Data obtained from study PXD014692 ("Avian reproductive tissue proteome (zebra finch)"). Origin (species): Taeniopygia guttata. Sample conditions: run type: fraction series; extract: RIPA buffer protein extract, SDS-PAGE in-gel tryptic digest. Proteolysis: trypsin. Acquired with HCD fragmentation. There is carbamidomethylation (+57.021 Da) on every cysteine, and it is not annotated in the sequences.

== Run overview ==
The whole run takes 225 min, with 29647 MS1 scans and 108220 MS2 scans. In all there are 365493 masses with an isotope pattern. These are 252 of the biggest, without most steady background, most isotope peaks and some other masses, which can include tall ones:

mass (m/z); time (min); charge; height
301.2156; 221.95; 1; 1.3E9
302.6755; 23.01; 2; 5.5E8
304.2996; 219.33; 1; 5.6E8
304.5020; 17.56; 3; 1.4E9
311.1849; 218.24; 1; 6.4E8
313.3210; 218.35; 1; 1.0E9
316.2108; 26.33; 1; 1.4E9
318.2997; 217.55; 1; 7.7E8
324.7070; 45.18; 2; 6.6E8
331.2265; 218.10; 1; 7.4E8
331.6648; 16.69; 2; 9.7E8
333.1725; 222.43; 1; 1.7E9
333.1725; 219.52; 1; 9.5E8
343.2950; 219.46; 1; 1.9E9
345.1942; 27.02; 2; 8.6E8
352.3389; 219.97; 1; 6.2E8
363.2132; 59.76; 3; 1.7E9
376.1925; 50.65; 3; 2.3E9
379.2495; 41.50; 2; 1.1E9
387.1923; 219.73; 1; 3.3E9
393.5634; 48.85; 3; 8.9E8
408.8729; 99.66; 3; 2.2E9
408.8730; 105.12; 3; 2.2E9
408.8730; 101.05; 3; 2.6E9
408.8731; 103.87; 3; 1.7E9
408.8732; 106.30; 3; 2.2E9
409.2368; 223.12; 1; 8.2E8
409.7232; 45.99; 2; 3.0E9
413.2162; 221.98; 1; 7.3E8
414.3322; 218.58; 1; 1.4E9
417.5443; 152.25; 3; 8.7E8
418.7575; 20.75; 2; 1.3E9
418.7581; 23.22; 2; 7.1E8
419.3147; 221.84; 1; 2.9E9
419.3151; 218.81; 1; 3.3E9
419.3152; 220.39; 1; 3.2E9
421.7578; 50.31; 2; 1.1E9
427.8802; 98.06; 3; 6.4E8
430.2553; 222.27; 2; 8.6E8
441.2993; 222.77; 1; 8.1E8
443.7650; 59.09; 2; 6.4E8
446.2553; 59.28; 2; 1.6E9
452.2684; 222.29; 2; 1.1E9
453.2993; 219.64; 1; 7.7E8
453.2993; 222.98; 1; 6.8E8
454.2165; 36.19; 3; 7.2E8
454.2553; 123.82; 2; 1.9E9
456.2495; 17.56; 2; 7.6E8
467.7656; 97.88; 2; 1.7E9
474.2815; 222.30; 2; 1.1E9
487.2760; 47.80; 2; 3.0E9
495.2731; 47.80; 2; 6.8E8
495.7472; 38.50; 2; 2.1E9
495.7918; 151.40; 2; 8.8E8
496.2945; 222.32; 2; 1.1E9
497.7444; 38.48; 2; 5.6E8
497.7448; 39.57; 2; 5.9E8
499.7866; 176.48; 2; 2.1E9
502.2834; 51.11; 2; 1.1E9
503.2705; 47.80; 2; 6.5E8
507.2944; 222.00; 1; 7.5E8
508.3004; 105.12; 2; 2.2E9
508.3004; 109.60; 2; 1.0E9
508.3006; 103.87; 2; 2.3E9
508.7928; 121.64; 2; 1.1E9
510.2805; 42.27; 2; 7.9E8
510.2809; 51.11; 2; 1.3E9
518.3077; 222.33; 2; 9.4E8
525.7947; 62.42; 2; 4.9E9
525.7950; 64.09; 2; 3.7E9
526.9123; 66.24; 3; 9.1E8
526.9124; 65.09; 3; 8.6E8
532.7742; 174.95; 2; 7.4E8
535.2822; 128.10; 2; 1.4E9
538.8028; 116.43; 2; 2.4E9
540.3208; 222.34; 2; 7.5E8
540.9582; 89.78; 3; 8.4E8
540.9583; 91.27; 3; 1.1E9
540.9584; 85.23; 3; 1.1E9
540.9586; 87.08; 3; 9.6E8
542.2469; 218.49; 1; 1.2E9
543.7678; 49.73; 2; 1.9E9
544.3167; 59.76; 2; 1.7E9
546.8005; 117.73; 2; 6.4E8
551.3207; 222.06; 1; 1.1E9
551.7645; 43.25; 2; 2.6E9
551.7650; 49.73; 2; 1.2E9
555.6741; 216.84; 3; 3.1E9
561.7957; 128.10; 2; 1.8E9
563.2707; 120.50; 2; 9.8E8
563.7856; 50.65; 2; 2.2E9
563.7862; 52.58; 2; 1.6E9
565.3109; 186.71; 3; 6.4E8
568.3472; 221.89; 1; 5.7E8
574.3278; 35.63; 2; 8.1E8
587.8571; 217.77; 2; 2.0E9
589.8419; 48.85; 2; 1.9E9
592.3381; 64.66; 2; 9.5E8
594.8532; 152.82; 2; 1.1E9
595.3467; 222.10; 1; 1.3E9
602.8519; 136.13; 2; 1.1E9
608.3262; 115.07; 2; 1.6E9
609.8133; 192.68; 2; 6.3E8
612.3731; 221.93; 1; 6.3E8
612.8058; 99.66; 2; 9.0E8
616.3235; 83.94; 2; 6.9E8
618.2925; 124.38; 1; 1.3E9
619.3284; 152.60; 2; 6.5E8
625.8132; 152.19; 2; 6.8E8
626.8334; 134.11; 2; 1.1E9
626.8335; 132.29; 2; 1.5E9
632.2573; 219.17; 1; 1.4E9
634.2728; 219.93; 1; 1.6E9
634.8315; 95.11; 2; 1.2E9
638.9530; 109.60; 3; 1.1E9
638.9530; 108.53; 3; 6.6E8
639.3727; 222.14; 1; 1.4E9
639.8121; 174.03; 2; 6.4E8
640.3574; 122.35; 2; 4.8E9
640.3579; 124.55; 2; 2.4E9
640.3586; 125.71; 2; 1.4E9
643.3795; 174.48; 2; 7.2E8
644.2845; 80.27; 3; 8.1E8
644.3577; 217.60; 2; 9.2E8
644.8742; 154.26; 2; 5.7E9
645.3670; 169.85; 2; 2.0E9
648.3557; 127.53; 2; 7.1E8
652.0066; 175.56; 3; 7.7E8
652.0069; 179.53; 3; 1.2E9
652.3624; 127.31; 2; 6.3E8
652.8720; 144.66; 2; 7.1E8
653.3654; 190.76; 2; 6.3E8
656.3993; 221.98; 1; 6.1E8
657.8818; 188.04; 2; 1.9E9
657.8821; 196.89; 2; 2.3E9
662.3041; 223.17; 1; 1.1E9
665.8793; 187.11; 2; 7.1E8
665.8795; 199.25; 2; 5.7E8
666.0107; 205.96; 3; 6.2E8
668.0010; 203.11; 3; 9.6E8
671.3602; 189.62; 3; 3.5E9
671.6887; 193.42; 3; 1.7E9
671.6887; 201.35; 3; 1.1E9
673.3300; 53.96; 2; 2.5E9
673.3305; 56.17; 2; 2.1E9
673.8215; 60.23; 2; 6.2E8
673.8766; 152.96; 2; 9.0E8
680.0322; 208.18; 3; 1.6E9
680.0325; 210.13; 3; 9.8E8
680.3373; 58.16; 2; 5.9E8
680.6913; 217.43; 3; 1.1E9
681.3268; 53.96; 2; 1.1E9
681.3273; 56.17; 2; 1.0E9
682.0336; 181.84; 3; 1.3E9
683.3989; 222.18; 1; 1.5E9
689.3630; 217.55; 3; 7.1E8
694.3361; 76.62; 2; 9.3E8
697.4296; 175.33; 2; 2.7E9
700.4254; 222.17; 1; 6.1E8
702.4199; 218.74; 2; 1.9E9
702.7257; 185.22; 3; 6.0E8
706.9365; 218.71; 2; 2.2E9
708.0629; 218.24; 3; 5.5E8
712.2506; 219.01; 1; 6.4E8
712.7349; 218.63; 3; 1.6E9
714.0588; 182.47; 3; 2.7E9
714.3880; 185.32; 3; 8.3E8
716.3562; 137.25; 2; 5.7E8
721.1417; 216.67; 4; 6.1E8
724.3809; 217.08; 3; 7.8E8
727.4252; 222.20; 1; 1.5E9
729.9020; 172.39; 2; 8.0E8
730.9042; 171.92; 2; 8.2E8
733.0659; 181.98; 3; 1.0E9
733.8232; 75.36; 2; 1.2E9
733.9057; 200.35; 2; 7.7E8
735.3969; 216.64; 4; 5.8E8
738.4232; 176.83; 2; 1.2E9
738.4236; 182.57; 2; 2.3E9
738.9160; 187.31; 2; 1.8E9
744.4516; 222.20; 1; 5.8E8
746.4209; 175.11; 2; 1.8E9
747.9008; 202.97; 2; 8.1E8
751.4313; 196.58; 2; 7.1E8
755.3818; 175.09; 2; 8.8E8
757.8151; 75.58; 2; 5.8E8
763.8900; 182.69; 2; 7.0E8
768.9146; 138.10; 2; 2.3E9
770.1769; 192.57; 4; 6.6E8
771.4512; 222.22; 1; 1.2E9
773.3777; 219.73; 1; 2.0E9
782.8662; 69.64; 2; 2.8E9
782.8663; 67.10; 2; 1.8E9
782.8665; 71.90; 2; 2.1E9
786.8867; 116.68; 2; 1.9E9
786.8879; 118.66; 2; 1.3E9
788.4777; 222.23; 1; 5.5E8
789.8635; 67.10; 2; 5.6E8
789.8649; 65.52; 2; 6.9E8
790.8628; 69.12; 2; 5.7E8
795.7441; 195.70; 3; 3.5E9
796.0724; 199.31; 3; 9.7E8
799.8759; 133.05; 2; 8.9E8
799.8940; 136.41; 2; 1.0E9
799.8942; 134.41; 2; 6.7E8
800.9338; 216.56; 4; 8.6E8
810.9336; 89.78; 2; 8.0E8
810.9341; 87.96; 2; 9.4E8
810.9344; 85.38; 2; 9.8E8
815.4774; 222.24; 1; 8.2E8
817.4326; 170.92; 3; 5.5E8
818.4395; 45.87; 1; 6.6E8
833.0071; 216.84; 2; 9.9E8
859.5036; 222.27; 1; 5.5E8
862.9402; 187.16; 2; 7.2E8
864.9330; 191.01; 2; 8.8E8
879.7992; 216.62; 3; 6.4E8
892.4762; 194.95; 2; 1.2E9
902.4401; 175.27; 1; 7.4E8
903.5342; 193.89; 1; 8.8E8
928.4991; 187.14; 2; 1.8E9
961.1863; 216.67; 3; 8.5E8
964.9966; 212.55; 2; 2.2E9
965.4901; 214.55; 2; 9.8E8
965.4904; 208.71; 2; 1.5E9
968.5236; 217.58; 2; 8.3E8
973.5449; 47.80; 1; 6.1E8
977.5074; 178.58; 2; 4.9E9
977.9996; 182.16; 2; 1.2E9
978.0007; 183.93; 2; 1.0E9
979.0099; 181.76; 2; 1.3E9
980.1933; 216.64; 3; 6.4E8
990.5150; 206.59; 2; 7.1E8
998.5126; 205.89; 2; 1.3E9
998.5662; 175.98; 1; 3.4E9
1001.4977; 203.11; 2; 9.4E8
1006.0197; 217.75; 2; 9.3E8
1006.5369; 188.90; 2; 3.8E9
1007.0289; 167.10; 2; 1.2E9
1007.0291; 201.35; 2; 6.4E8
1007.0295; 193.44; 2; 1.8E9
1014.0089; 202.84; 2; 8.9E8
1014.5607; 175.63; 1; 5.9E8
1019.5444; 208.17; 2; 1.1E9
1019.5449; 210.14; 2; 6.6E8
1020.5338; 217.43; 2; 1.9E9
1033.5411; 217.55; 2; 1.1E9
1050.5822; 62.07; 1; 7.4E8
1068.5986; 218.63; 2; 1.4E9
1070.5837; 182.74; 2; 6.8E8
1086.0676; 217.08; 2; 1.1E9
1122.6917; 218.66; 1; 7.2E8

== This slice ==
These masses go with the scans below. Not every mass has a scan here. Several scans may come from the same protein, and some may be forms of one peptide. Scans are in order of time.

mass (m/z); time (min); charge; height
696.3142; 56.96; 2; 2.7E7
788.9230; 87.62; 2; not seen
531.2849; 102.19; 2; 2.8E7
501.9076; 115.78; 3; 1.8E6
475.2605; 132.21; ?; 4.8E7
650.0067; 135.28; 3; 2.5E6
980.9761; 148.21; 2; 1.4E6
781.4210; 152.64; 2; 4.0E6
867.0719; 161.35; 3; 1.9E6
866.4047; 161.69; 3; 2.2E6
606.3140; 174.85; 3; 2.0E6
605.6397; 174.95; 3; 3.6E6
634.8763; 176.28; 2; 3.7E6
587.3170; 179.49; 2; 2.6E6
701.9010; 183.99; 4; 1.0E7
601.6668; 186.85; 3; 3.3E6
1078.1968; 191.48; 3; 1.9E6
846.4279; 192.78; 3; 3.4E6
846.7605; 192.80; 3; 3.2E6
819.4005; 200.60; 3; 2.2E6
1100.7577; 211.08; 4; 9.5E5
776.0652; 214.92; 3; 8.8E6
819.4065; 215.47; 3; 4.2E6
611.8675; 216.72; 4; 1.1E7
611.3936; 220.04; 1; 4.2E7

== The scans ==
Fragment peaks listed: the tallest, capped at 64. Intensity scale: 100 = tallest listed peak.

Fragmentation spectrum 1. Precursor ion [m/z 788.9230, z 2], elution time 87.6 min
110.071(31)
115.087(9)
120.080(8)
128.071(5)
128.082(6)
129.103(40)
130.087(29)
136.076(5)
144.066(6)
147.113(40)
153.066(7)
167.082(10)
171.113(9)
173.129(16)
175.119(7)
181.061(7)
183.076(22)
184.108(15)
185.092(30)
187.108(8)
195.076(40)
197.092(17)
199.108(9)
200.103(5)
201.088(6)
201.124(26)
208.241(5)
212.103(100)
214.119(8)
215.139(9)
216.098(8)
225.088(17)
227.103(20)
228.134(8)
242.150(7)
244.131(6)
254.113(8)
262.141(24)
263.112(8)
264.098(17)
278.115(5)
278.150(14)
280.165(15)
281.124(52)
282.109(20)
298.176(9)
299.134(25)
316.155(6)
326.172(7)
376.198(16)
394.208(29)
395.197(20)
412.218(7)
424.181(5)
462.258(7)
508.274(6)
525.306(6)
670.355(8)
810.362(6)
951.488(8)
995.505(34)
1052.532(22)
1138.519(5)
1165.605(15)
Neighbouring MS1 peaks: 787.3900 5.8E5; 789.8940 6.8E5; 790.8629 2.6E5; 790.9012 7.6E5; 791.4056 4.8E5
Ions assigned: nothing assigned
Peptide call: none found

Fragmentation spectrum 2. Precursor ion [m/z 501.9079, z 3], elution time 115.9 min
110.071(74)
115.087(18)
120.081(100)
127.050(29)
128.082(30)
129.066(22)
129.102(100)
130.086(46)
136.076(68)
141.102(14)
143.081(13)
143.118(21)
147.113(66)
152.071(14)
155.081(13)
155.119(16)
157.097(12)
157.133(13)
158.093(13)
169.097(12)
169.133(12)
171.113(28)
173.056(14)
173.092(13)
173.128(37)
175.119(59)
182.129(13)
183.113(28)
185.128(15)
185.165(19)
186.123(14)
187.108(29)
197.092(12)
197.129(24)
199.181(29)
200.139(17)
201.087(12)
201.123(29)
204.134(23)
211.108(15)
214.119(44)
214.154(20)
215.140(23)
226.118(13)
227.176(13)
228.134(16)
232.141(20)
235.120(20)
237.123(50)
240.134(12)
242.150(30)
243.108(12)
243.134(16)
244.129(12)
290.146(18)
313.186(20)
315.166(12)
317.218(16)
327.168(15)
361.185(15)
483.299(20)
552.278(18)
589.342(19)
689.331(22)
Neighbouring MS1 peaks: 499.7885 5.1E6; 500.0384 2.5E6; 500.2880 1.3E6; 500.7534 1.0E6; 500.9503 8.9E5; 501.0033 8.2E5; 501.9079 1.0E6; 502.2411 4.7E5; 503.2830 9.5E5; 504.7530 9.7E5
Ions assigned:
  110.071 Imm-H
  136.076 Imm-Y
  175.119 y1
  689.331 y5
  552.278 y4
  173.056 b2
  158.093 y1-17
Peptide call: GDSLEAELHDYVR
Posterior probability: 0.90

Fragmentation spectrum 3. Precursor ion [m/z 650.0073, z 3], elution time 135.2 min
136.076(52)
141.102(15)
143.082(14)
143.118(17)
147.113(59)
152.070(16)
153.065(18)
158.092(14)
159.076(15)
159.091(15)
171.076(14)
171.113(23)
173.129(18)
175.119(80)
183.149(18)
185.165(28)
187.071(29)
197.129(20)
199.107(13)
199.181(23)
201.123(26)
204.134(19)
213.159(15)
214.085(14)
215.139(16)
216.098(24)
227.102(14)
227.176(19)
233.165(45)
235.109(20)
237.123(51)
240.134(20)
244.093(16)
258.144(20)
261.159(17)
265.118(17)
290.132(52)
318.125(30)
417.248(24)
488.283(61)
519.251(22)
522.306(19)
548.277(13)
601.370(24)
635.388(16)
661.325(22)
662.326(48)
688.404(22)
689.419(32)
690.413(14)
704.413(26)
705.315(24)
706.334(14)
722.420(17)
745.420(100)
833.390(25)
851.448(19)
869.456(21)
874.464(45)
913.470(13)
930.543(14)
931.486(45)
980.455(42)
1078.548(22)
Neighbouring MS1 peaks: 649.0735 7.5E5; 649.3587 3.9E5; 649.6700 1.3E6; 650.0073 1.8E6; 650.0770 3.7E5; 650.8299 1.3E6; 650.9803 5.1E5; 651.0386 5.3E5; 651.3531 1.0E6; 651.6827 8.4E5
Ions assigned:
  745.420 y7
  175.119 y1
  488.283 y4
  931.486 y9
  874.464 y8
  185.165 a2
  704.413 b7-18
  417.248 y3
  601.370 y5
  688.404 y6
  1078.548 y10
  869.456 b8
  258.144 GSL internal
  240.134 GSL-18 internal
  522.306 b5
  851.448 b8-18
  722.420 b7
  635.388 b6
  244.093 GEG internal
  213.159 b2
  158.092 y1-17
  913.470 y9-18
Peptide call: LVHTALSM[Oxidation]FGEGSLALER as its M+1 isotope
Posterior probability: 0.99

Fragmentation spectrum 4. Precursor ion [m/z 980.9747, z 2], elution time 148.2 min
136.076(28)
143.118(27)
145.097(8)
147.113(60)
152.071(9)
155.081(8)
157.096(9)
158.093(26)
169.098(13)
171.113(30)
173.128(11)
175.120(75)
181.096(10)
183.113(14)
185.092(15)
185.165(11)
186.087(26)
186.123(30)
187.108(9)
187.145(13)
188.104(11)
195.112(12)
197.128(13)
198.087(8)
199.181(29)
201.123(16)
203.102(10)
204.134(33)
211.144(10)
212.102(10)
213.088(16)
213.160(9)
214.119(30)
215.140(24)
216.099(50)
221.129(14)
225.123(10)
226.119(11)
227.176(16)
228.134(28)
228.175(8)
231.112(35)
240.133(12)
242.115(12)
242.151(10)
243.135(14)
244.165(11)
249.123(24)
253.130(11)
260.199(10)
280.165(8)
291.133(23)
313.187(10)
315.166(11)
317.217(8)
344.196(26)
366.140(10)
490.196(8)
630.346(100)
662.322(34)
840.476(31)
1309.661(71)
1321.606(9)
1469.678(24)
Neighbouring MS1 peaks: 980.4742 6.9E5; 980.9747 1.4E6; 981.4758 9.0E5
Ions assigned:
  630.346 y6
  1309.661 y12
  147.113 y1
  231.112 b2-18
  204.134 y2
  840.476 y8
  186.123 y2-18
  344.196 b3-18
  1469.678 y13
  249.123 b2
  221.129 a2
  315.166 y3-18
  187.108 y2-17
Peptide call: FTLECPEDQPLPSLEGK as its M+1 isotope
Posterior probability: 0.90

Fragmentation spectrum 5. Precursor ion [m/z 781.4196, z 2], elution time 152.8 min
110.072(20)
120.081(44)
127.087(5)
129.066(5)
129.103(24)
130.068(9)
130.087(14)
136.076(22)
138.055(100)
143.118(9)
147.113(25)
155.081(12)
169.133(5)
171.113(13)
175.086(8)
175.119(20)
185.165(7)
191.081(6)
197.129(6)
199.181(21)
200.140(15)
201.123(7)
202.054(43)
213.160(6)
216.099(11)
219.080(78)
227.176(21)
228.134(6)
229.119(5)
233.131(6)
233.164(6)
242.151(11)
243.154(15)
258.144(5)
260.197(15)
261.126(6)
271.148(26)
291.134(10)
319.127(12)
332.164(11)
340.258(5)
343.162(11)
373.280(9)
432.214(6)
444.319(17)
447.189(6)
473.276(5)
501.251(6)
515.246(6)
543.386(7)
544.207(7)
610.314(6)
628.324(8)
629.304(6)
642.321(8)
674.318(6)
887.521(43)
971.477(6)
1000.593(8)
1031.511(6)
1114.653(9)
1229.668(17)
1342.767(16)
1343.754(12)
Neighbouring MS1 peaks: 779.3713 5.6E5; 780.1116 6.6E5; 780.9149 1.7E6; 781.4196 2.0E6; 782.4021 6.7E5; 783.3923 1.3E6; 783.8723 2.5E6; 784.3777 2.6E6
Ions assigned:
  219.080 b2
  887.521 y8
  147.113 y1
  129.103 y1-18
  1229.668 y11
  444.319 y4
  1342.767 y12
  260.197 y2
  130.087 y1-17
  155.081 b2-64
  343.162 IDN internal
  332.164 b3
  1114.653 y10
  373.280 y3
  1000.593 y9
  543.386 y5
  544.207 b5-17
  447.189 b4
  191.081 a2
  674.318 b6
Peptide call: AM[Oxidation]IDNISQEVALLK as its M+1 isotope
Posterior probability: 0.99

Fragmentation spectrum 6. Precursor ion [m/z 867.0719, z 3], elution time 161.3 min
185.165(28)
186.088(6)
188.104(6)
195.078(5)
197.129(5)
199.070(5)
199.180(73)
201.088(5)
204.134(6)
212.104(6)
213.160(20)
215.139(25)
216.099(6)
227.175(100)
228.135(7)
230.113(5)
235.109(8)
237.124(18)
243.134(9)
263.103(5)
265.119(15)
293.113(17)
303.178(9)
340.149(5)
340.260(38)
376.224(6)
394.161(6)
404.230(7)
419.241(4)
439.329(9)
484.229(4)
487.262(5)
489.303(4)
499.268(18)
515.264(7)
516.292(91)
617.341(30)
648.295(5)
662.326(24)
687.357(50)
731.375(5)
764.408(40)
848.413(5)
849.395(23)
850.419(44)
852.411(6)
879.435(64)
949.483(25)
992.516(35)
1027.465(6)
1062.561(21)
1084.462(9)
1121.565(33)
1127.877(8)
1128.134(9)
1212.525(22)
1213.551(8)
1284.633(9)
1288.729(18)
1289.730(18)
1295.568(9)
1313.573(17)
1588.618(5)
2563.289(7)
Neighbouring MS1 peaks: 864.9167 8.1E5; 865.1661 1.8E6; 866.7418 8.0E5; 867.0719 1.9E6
Ions assigned:
  516.292 y4
  879.435 y7
  764.408 y6
  992.516 y8
  1121.565 y9
  617.341 y5
  215.139 b2
  1212.525 b11
  499.268 y4-17
  1313.573 b12
  1284.633 y10
  1295.568 b12-18
  1084.462 b10
  515.264 b4
  394.161 TYE internal
  197.129 b2-18
  419.241 y3
Peptide call: ITYHPDGQDGQTYEIDFTPPFR as its M+2 isotope
Posterior probability: 0.99

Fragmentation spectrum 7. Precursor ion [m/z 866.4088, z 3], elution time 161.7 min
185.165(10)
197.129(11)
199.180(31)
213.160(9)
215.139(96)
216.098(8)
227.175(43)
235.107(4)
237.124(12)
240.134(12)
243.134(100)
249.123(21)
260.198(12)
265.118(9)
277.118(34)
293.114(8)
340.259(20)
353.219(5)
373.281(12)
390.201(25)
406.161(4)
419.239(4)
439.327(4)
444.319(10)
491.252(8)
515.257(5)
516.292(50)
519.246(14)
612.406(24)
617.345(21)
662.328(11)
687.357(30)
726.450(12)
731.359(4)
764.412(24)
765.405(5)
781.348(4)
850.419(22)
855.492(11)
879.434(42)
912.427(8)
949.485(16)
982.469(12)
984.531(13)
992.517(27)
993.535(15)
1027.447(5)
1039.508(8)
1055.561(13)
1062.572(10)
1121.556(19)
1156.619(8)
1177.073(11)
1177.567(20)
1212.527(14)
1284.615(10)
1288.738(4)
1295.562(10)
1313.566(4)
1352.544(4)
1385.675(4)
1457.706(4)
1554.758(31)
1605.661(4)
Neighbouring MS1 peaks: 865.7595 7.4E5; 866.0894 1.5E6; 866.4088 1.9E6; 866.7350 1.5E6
Ions assigned:
  215.139 b2
  516.292 y4
  879.434 y7
  992.517 y8
  764.412 y6
  617.345 y5
  1121.556 y9
  1212.527 b11
  197.129 b2-18
  1284.615 y10
  1295.562 b12-18
  912.427 b8
  1027.447 b9
  515.257 b4
  1313.566 b12
  1605.661 b14
  1385.675 y11
  419.239 y3
Peptide call: ITYHPDGQDGQTYEIDFTPPFR
Posterior probability: 0.90

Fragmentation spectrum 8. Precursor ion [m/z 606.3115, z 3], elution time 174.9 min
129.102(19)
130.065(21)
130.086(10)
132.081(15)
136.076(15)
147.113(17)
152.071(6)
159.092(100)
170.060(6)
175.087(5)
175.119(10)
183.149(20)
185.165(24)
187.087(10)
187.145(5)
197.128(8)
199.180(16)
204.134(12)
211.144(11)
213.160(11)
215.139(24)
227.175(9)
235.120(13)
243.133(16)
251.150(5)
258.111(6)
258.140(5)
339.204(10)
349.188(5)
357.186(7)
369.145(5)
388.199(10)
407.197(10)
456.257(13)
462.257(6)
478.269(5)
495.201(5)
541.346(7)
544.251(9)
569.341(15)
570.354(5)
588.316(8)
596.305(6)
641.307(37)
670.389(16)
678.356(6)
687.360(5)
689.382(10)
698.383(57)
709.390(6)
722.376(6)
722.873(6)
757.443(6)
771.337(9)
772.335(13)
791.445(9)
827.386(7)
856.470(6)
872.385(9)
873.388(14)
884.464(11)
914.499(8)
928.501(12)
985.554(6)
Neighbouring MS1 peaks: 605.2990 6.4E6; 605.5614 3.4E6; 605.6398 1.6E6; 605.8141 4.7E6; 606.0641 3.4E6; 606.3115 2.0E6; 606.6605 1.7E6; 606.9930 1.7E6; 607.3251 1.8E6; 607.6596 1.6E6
Ions assigned:
  215.139 a2
  243.133 b2
  928.501 y7
  175.119 y1
  791.445 y6
  678.356 y5
  722.873 y12(2+)+i
  722.376 y12(2+)
Peptide call: IEEPDGFVHLENFLR as its M+2 isotope
Posterior probability: 0.85
Alternatives: other (0.15)

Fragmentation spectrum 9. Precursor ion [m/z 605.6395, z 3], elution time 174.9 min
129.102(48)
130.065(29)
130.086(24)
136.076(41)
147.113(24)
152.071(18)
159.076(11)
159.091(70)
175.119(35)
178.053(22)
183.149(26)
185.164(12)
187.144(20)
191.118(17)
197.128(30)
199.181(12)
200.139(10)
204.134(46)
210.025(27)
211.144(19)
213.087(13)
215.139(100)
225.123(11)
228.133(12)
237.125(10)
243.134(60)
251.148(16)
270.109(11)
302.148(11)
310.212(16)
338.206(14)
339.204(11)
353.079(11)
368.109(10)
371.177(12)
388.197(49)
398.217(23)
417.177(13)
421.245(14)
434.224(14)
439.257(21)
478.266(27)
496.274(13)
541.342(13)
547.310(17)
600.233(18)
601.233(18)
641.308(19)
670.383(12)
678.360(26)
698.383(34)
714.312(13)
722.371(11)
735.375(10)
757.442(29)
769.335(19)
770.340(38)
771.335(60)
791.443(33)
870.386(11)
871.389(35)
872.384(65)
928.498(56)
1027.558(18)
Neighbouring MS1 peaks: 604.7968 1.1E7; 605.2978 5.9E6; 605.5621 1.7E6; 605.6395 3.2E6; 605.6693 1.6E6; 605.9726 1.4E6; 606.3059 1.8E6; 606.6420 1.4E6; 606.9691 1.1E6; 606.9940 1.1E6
Ions assigned:
  215.139 a2
  243.134 b2
  928.498 y7
  770.340 b7-18
  175.119 y1
  791.443 y6
  678.360 y5
  1027.558 y8
  417.177 PDGF internal
  225.123 b2-18
  722.371 y12(2+)
  270.109 PDG internal
Peptide call: IEEPDGFVHLENFLR
Posterior probability: 0.99

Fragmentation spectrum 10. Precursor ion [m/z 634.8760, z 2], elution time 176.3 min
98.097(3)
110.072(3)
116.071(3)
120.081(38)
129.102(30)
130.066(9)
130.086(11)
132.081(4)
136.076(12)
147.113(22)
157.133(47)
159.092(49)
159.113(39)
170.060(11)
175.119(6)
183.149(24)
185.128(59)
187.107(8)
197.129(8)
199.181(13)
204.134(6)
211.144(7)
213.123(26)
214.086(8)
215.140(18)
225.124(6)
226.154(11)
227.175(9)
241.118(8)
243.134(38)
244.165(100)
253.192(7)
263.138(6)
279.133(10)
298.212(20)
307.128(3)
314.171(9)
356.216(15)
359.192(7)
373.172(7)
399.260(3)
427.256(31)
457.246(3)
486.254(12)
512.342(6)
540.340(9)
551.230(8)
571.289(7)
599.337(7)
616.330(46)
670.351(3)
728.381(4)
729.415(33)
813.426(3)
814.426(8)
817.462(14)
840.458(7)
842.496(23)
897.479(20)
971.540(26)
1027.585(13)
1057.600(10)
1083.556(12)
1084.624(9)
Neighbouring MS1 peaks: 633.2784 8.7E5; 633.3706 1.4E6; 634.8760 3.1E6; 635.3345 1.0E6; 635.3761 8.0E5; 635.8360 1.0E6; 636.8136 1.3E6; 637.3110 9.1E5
Ions assigned:
  244.165 y2
  185.128 b2
  157.133 a2
  616.330 y6
  243.134 IE internal
  729.415 y7
  427.256 b4
  129.102 y1-18
  971.540 y9
  842.496 y8
  147.113 y1
  298.212 b3
  215.140 IE-28 internal
  356.216 LIE internal
  199.181 LI-28 internal
  226.154 y2-18
  130.086 y1-17
  227.175 LI internal
  1084.624 y10
  540.340 b5
  359.192 y3
  373.172 GSLD internal
  512.342 a5
  225.124 IE-18 internal
  399.260 a4
Peptide call: ALIEILGSLDPK
Posterior probability: 0.99

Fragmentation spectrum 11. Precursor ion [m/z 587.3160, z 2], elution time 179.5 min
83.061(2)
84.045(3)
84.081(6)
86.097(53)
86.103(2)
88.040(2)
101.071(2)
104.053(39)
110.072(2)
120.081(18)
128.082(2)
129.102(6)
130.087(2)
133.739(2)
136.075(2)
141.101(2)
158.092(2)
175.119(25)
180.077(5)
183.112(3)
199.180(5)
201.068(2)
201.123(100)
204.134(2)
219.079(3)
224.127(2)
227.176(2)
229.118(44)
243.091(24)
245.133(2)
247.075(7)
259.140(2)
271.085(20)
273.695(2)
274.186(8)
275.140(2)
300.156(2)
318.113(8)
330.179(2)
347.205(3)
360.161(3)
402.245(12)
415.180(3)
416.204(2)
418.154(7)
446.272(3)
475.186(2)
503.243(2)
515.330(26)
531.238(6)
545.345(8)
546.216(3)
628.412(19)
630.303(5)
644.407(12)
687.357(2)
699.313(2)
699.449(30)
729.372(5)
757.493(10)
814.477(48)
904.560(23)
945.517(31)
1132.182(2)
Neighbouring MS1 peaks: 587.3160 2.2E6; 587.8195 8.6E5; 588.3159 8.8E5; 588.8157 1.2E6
Ions assigned:
  201.123 a2
  86.097 Imm-L/I
  814.477 y7
  229.118 b2
  104.053 Imm-M
  945.517 y8
  699.449 y6
  515.330 y4
  175.119 y1
  628.412 y5
  402.245 y3
  274.186 y2
  318.113 MDA internal
  247.075 MD internal
  199.180 LL-28 internal
  360.161 b3
  84.045 Imm-Q-17
  546.216 b5
  219.079 MD-28 internal
  227.176 LL internal
  475.186 b4
  300.156 DAL internal
  245.133 LM internal
  88.040 a1
  101.071 Imm-Q
  158.092 y1-17
Peptide call: DLMDALLQVR
Posterior probability: 0.99

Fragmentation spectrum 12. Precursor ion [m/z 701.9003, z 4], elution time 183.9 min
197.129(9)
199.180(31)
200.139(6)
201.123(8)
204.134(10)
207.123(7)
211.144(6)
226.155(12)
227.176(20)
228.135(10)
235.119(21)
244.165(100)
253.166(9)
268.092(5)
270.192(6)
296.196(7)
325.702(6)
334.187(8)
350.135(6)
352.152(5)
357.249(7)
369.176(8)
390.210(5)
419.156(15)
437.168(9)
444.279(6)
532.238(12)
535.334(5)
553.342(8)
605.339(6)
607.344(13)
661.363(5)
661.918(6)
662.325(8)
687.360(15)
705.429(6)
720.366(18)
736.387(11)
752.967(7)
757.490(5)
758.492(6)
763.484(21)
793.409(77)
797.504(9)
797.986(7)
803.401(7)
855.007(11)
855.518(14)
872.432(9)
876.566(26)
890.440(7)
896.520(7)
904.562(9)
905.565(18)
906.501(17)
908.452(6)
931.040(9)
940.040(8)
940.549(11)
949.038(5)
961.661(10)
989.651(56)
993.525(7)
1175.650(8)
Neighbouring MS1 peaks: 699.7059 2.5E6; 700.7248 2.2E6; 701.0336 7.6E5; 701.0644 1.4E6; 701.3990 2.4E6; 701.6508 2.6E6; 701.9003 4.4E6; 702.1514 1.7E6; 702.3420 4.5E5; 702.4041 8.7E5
Ions assigned:
  244.165 y2
  793.409 y7
  989.651 b9
  199.180 LL-28 internal
  876.566 b8
  235.119 PH internal
  763.484 b7
  227.176 LL internal
  906.501 y8
  607.344 y5
  226.155 y2-18
  855.007 b16(2+)
  940.549 b18-18(2+)+i
  736.387 y6
  961.661 a9
  437.168 GEYS internal
  197.129 PV internal
  253.166 b2-17
  553.342 b5
  334.187 PHV internal
  940.040 b18-18(2+)
  201.123 SL internal
  896.520 b17-18(2+)
  752.967 b14-18(2+)
  357.249 y3
  993.525 y9
  207.123 PH-28 internal
  661.918 b12(2+)
  444.279 y4
  325.702 b6(2+)
  605.339 PHVSLA internal
  211.144 PL internal
  350.135 GEY internal
  270.192 b2
  705.429 b13(2+)
  535.334 b5-18
  949.038 b18(2+)
Peptide call: IRPVSPLLIPHVSLADTSIGEYSIPK as its M+2 isotope
Posterior probability: 0.99

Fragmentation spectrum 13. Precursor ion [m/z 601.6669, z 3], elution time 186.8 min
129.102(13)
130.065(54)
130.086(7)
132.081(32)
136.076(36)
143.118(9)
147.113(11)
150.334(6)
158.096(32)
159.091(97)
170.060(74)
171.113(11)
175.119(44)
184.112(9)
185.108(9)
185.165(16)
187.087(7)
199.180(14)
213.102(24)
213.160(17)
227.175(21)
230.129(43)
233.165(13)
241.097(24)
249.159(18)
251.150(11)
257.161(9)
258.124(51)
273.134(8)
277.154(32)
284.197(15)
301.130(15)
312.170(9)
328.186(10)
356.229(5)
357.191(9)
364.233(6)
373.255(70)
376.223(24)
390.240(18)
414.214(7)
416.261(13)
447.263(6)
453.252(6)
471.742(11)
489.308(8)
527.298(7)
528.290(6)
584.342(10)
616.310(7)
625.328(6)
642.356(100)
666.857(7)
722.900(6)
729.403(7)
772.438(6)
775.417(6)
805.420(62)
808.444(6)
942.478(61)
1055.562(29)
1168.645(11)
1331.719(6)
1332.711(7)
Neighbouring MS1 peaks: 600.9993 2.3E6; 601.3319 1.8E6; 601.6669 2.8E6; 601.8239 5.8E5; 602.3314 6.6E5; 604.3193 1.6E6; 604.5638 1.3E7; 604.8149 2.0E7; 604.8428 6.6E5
Ions assigned:
  642.356 y5
  159.091 Imm-W
  805.420 y6
  942.478 y7
  258.124 b2
  175.119 y1
  230.129 a2
  136.076 Imm-Y
  277.154 LY internal
  1055.562 y8
  376.223 VLY internal
  227.175 LL internal
  390.240 LYL internal
  249.159 LY-28 internal
  213.160 VL internal
  185.165 VL-28 internal
  301.130 HY internal
  284.197 AVL internal
  199.180 LL-28 internal
  416.261 y3
  471.742 y7(2+)
  1168.645 y9
  171.113 AV internal
  251.150 LH internal
  143.118 AV-28 internal
  357.191 b3
  489.308 VLYL internal
  273.134 HY-28 internal
  1332.711 y10+i
  527.298 y4-18
  414.214 LHY internal
  364.233 LLH internal
  1331.719 y10
  722.900 y11(2+)
  528.290 y8(2+)
  625.328 y5-17
  772.438 y12(2+)
  447.263 AVLY internal
Peptide call: WAVLYLLHYPEIQR as its M+2 isotope
Posterior probability: 0.99

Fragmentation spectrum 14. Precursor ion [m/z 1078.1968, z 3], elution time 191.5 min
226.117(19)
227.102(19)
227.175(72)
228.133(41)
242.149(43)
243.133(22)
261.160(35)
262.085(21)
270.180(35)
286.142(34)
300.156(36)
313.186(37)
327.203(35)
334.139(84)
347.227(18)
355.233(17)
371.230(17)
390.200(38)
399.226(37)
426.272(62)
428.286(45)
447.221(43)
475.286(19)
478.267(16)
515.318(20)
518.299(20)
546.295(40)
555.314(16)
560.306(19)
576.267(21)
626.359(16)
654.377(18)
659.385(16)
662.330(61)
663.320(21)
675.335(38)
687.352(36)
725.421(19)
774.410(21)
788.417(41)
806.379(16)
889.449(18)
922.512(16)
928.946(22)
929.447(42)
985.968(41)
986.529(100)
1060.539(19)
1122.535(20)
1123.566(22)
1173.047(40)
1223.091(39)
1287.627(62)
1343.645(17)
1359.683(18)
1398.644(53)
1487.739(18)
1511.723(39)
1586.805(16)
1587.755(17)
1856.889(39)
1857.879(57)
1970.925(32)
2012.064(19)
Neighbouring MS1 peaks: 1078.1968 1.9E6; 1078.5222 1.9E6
Ions assigned:
  986.529 y9
  334.139 GEF internal
  1857.879 y16+i
  1398.644 y12
  428.286 y4
  447.221 GEFL internal
  929.447 y16(2+)+i
  788.417 b7
  985.968 y17(2+)
  1173.047 y20(2+)
  546.295 b5
  1511.723 y13
  1856.889 y16
  390.200 EFL internal
  399.226 b4
  270.180 b3
  1970.925 y17
  928.946 y16(2+)
  515.318 y5
  518.299 a5
  1122.535 y19(2+)
  1343.645 y23(2+)
  371.230 a4
  659.385 b6
Peptide call: LVGEFLEVTCINPTFICDHPQVM[Oxidation]SPLAK as its M+1 isotope
Posterior probability: 0.95

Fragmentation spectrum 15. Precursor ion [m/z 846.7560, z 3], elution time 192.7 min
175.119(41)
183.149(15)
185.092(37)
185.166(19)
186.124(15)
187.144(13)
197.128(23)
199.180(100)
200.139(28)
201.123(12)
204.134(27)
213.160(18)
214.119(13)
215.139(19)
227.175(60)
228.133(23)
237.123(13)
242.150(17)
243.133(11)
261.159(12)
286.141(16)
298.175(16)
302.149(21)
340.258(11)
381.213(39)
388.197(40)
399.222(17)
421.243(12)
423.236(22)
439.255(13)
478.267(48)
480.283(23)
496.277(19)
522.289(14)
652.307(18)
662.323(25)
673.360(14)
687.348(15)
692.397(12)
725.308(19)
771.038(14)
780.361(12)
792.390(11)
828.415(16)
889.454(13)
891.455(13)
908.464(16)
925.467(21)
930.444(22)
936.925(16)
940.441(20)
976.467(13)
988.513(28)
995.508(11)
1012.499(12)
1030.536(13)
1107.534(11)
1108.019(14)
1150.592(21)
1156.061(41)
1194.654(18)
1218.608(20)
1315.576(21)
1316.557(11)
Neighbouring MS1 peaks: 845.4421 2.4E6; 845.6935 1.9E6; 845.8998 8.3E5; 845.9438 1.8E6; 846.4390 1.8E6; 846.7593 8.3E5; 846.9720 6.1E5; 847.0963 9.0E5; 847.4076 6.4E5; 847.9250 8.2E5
Ions assigned:
  175.119 y1
  925.467 y8
  828.415 y7
  976.467 y16(2+)
  1012.499 y9
  201.123 b2
Peptide call: LSNLASIFLQDYCSPPQVEEAR as its M+1 isotope
Posterior probability: 0.55
Alternatives: other (0.45)

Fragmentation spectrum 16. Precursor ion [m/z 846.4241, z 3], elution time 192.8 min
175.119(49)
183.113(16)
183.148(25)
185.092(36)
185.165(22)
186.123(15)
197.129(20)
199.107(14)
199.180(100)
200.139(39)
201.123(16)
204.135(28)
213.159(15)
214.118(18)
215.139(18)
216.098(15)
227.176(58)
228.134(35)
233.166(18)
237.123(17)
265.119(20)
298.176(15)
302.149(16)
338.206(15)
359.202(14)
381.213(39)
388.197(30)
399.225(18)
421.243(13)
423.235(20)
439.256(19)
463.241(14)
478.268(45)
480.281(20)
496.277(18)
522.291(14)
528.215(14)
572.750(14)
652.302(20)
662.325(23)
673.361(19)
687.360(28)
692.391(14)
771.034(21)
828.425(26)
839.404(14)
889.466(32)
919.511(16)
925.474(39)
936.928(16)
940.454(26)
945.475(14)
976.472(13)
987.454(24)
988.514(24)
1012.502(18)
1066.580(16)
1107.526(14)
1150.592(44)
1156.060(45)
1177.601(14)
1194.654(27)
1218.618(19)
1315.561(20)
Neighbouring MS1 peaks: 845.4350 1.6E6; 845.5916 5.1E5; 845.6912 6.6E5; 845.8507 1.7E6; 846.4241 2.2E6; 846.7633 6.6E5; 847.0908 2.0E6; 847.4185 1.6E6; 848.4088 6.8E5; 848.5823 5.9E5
Ions assigned:
  175.119 y1
  925.474 y8
  828.425 y7
  1012.502 y9
  201.123 b2
  183.113 b2-18
  463.241 y8(2+)
  976.472 y16(2+)
Peptide call: LSNLASIFLQDYCSPPQVEEAR
Posterior probability: 0.70
Alternatives: other (0.30)

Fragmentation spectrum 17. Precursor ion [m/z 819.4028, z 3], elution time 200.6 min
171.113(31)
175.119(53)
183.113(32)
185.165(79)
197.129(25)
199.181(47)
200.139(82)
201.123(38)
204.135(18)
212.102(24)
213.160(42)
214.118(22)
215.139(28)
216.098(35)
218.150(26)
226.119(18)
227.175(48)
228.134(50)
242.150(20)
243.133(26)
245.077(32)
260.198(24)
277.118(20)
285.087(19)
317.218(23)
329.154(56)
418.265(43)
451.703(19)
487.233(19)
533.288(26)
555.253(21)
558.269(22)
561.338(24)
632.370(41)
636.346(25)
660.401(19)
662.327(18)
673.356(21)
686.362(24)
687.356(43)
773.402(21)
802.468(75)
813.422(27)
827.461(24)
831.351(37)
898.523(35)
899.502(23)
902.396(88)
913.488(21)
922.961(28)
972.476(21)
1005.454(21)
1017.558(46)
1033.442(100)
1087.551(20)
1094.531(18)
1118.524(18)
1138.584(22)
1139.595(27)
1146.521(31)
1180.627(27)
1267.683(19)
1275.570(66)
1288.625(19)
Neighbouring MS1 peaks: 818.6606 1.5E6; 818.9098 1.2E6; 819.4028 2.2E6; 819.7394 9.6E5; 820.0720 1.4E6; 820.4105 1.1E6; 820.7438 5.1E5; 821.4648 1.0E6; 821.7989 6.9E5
Ions assigned:
  1033.442 b9
  902.396 b8
  200.139 y2-18
  802.468 y8
  1275.570 b11
  329.154 b3
  1017.558 y10
  418.265 y4
  632.370 y6
  201.123 y2-17
  831.351 b7
  1146.521 b10
  1180.627 y11
  533.288 y5
  218.150 y2
  317.218 y3
  913.488 y9-17
  555.253 b5
  451.703 b8(2+)
  1118.524 a10
Peptide call: RGDPEFEAMLEYSQGIVDTVAK as its M+1 isotope
Posterior probability: 0.99

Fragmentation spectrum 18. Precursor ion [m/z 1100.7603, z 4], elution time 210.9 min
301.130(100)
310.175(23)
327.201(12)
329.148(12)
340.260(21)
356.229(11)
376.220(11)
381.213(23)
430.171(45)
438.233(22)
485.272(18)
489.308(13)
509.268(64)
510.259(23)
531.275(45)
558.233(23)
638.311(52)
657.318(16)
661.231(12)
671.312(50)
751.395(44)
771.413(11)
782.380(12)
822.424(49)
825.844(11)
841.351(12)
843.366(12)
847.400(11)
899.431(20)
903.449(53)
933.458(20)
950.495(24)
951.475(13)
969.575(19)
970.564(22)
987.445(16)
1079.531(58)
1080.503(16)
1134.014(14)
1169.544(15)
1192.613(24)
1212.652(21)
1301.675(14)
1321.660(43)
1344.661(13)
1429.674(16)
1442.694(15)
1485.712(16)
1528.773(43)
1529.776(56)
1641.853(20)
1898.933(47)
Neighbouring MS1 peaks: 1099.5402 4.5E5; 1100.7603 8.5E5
Ions assigned:
  509.268 y4
  1079.531 y9
  638.311 y5
  822.424 y7
  751.395 y6
  1321.660 y11
  1192.613 y10
  950.495 y8
  310.175 y2
  438.233 y3
  933.458 y8-17
  1134.014 b20(2+)
  376.220 YIV internal
Peptide call: VTLSSTDCYIVHEIYNGENAQDQFEYELEQALEAQYK as its M+2 isotope
Posterior probability: 0.80
Alternatives: VTLSSTDCYIVHEIYN[Deamidated]GENAQDQFEYELEQALEAQYK as its M+1 isotope (0.05); other (0.15)
The 1 Da shift has two readings: isotope or deamidation.

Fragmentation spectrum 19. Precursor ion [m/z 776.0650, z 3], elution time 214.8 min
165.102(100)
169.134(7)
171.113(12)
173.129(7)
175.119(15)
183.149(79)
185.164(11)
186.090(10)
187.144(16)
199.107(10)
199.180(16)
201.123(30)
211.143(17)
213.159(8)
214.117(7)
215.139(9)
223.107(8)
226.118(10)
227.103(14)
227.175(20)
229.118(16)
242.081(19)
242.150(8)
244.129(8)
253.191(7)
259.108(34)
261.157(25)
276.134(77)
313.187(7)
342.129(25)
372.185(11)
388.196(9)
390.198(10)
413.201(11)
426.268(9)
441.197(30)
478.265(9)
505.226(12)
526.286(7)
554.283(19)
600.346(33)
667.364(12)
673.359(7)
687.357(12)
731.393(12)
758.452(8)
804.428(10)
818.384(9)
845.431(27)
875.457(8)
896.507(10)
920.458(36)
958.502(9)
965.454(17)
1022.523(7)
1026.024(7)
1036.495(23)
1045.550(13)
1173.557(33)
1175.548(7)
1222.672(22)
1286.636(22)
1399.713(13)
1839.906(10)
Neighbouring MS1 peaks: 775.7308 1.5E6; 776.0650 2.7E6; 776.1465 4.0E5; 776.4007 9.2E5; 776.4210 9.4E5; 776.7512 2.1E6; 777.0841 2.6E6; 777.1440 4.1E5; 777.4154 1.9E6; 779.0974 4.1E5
Ions assigned:
  276.134 b2
  920.458 y16(2+)
  259.108 b2-17
  1173.557 y10
  441.197 PEDV internal
  845.431 b15-18(2+)
  261.157 y2
  342.129 PED internal
  1036.495 y9
  1286.636 y11
  554.283 PEDVI internal
  965.454 y8
  1399.713 y12
  667.364 PEDVIL internal
  505.226 y4
  372.185 y3-18
  390.198 y3
  1839.906 y16
  818.384 y7
  244.129 y2-17
  1022.523 b9-17
Peptide call: FQPIPEDVILHAFEALDENK as its M+1 isotope
Posterior probability: 0.99

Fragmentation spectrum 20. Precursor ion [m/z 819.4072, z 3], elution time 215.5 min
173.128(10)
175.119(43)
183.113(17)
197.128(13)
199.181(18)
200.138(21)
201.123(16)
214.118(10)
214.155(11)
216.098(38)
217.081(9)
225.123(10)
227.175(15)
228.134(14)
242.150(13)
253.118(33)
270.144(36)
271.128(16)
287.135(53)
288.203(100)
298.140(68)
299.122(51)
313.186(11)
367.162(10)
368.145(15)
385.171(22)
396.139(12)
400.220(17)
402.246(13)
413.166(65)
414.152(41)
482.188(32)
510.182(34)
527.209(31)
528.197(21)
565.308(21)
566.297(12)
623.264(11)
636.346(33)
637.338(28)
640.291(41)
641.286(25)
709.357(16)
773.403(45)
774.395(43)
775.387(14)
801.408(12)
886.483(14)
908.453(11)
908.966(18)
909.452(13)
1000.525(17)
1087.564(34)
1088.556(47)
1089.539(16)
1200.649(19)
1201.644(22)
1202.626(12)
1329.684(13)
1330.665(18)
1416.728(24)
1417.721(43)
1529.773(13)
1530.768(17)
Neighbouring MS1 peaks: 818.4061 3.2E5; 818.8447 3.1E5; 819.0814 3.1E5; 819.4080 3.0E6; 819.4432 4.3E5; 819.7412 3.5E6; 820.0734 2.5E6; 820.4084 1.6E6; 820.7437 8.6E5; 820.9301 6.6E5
Ions assigned: nothing assigned
Peptide call: no peptide assigned

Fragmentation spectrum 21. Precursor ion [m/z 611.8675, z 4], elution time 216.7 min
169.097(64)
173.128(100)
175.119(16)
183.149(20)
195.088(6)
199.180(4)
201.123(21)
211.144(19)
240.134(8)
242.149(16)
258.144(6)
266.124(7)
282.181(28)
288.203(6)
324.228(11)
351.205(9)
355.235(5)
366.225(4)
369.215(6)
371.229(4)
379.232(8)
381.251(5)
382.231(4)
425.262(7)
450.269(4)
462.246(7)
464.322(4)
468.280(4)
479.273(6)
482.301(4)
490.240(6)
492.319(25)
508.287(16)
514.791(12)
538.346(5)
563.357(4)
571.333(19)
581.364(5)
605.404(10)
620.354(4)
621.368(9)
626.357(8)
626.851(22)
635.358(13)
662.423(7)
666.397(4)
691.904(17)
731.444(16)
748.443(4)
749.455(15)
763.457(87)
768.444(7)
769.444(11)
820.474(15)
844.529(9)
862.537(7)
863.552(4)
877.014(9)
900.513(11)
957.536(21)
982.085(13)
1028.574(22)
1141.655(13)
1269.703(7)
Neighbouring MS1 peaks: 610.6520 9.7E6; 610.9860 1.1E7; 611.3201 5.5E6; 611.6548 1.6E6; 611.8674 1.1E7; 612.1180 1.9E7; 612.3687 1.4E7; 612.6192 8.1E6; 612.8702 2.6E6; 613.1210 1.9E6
Ions assigned:
  173.128 a2
  763.457 y6
  169.097 PA internal
  282.181 LPA internal
  492.319 PALPL internal
  626.851 y11-17(2+)
  1028.574 y9
  201.123 b2
  957.536 y8
  183.149 LP-28 internal
  211.144 LP internal
  571.333 y10(2+)
  691.904 y12(2+)
  175.119 y1
  242.149 LQ internal
  820.474 y15(2+)
  1141.655 y10
  635.358 y11(2+)
  982.085 y18(2+)
  514.791 y9(2+)
  900.513 y7
  324.228 LPL internal
  605.404 PALPLL internal
  877.014 y16(2+)
  351.205 b4-18
  844.529 b9-18
  240.134 LGS-18 internal
  379.232 PALP internal
  862.537 b9
  425.262 y3
  266.124 AGH internal
  288.203 y2
  195.088 GH internal
  258.144 LGS internal
  369.215 b4
  479.273 y8(2+)
  381.251 PLLG internal
  538.346 y4
  581.364 PLLGSL internal
  355.235 LLQ internal
  371.229 LLGS internal
  382.231 y6(2+)
  468.280 PLLGS internal
  482.301 b5
  748.443 y13(2+)
  666.397 y5
Peptide call: SLPALPLLGSLLQLAGHPQLHLR
Posterior probability: 0.99

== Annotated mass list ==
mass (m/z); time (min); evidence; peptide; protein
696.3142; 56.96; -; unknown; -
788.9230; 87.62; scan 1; unknown; -
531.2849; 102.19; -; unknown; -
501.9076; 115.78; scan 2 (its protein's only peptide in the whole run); GDSLEAELHDYVR; TEX14 (rests on one peptide)
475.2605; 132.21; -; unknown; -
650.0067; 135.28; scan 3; LVHTALSM[Oxidation]FGEGSLALER as its M+1 isotope; Steroid 17-alpha-hydroxylase/17,20 lyase (H0ZIX3)
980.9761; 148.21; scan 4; FTLECPEDQPLPSLEGK as its M+1 isotope; Steroid 17-alpha-hydroxylase/17,20 lyase (H0ZIX3)
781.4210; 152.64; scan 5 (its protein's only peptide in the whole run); AM[Oxidation]IDNISQEVALLK as its M+1 isotope; CLEC3B (rests on one peptide)
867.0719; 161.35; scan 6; ITYHPDGQDGQTYEIDFTPPFR as its M+2 isotope; KARS1
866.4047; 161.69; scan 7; ITYHPDGQDGQTYEIDFTPPFR; KARS1
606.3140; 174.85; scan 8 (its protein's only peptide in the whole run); IEEPDGFVHLENFLR as its M+2 isotope; EFCAB2 (rests on one peptide)
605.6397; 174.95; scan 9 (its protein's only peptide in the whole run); IEEPDGFVHLENFLR; EFCAB2 (rests on one peptide)
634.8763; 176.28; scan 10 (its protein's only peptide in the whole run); ALIEILGSLDPK; HAGH (rests on one peptide)
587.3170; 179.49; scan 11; DLMDALLQVR; Steroid 17-alpha-hydroxylase/17,20 lyase (H0ZIX3)
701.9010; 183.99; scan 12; IRPVSPLLIPHVSLADTSIGEYSIPK as its M+2 isotope; Steroid 17-alpha-hydroxylase/17,20 lyase (H0ZIX3)
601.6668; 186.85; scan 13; WAVLYLLHYPEIQR as its M+2 isotope; Steroid 17-alpha-hydroxylase/17,20 lyase (H0ZIX3)
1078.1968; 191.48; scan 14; LVGEFLEVTCINPTFICDHPQVM[Oxidation]SPLAK as its M+1 isotope; KARS1
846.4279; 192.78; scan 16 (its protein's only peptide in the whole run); LSNLASIFLQDYCSPPQVEEAR (uncertain); ARMC7, if the peptide is right (rests on one peptide)
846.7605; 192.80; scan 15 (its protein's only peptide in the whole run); LSNLASIFLQDYCSPPQVEEAR as its M+1 isotope (uncertain); ARMC7, if the peptide is right (rests on one peptide)
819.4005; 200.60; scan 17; RGDPEFEAMLEYSQGIVDTVAK as its M+1 isotope; Steroid 17-alpha-hydroxylase/17,20 lyase (H0ZIX3)
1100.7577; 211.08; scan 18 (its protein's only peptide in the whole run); VTLSSTDCYIVHEIYNGENAQDQFEYELEQALEAQYK as its M+2 isotope (uncertain); TMEM11 (rests on one peptide)
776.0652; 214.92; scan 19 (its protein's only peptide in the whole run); FQPIPEDVILHAFEALDENK as its M+1 isotope; EFCAB2 (rests on one peptide)
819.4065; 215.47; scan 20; unknown; -
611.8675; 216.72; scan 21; SLPALPLLGSLLQLAGHPQLHLR; Steroid 17-alpha-hydroxylase/17,20 lyase (H0ZIX3)
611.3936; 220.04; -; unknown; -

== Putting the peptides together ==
- Scans 3, 4, 11, 12, 13, 17 and 21: 7 peptides of Steroid 17-alpha-hydroxylase/17,20 lyase (LOC100218933, H0ZIX3). These scans cover residues 35-57, 132-149, 195-216, 266-275, 316-329, 366-391 and 466-482 of its 506 residues.
- Scans 6, 7 and 14: 2 peptides of Lysine--tRNA ligase (KARS1, A0A674H7G9). These scans cover residues 376-397 and 452-479 of its 595 residues.
- Scans 8, 9 and 19: 2 peptides of EF-hand calcium binding domain 2 (EFCAB2, A0A674GKF8). These scans cover residues 62-76 and 87-106 of its 167 residues.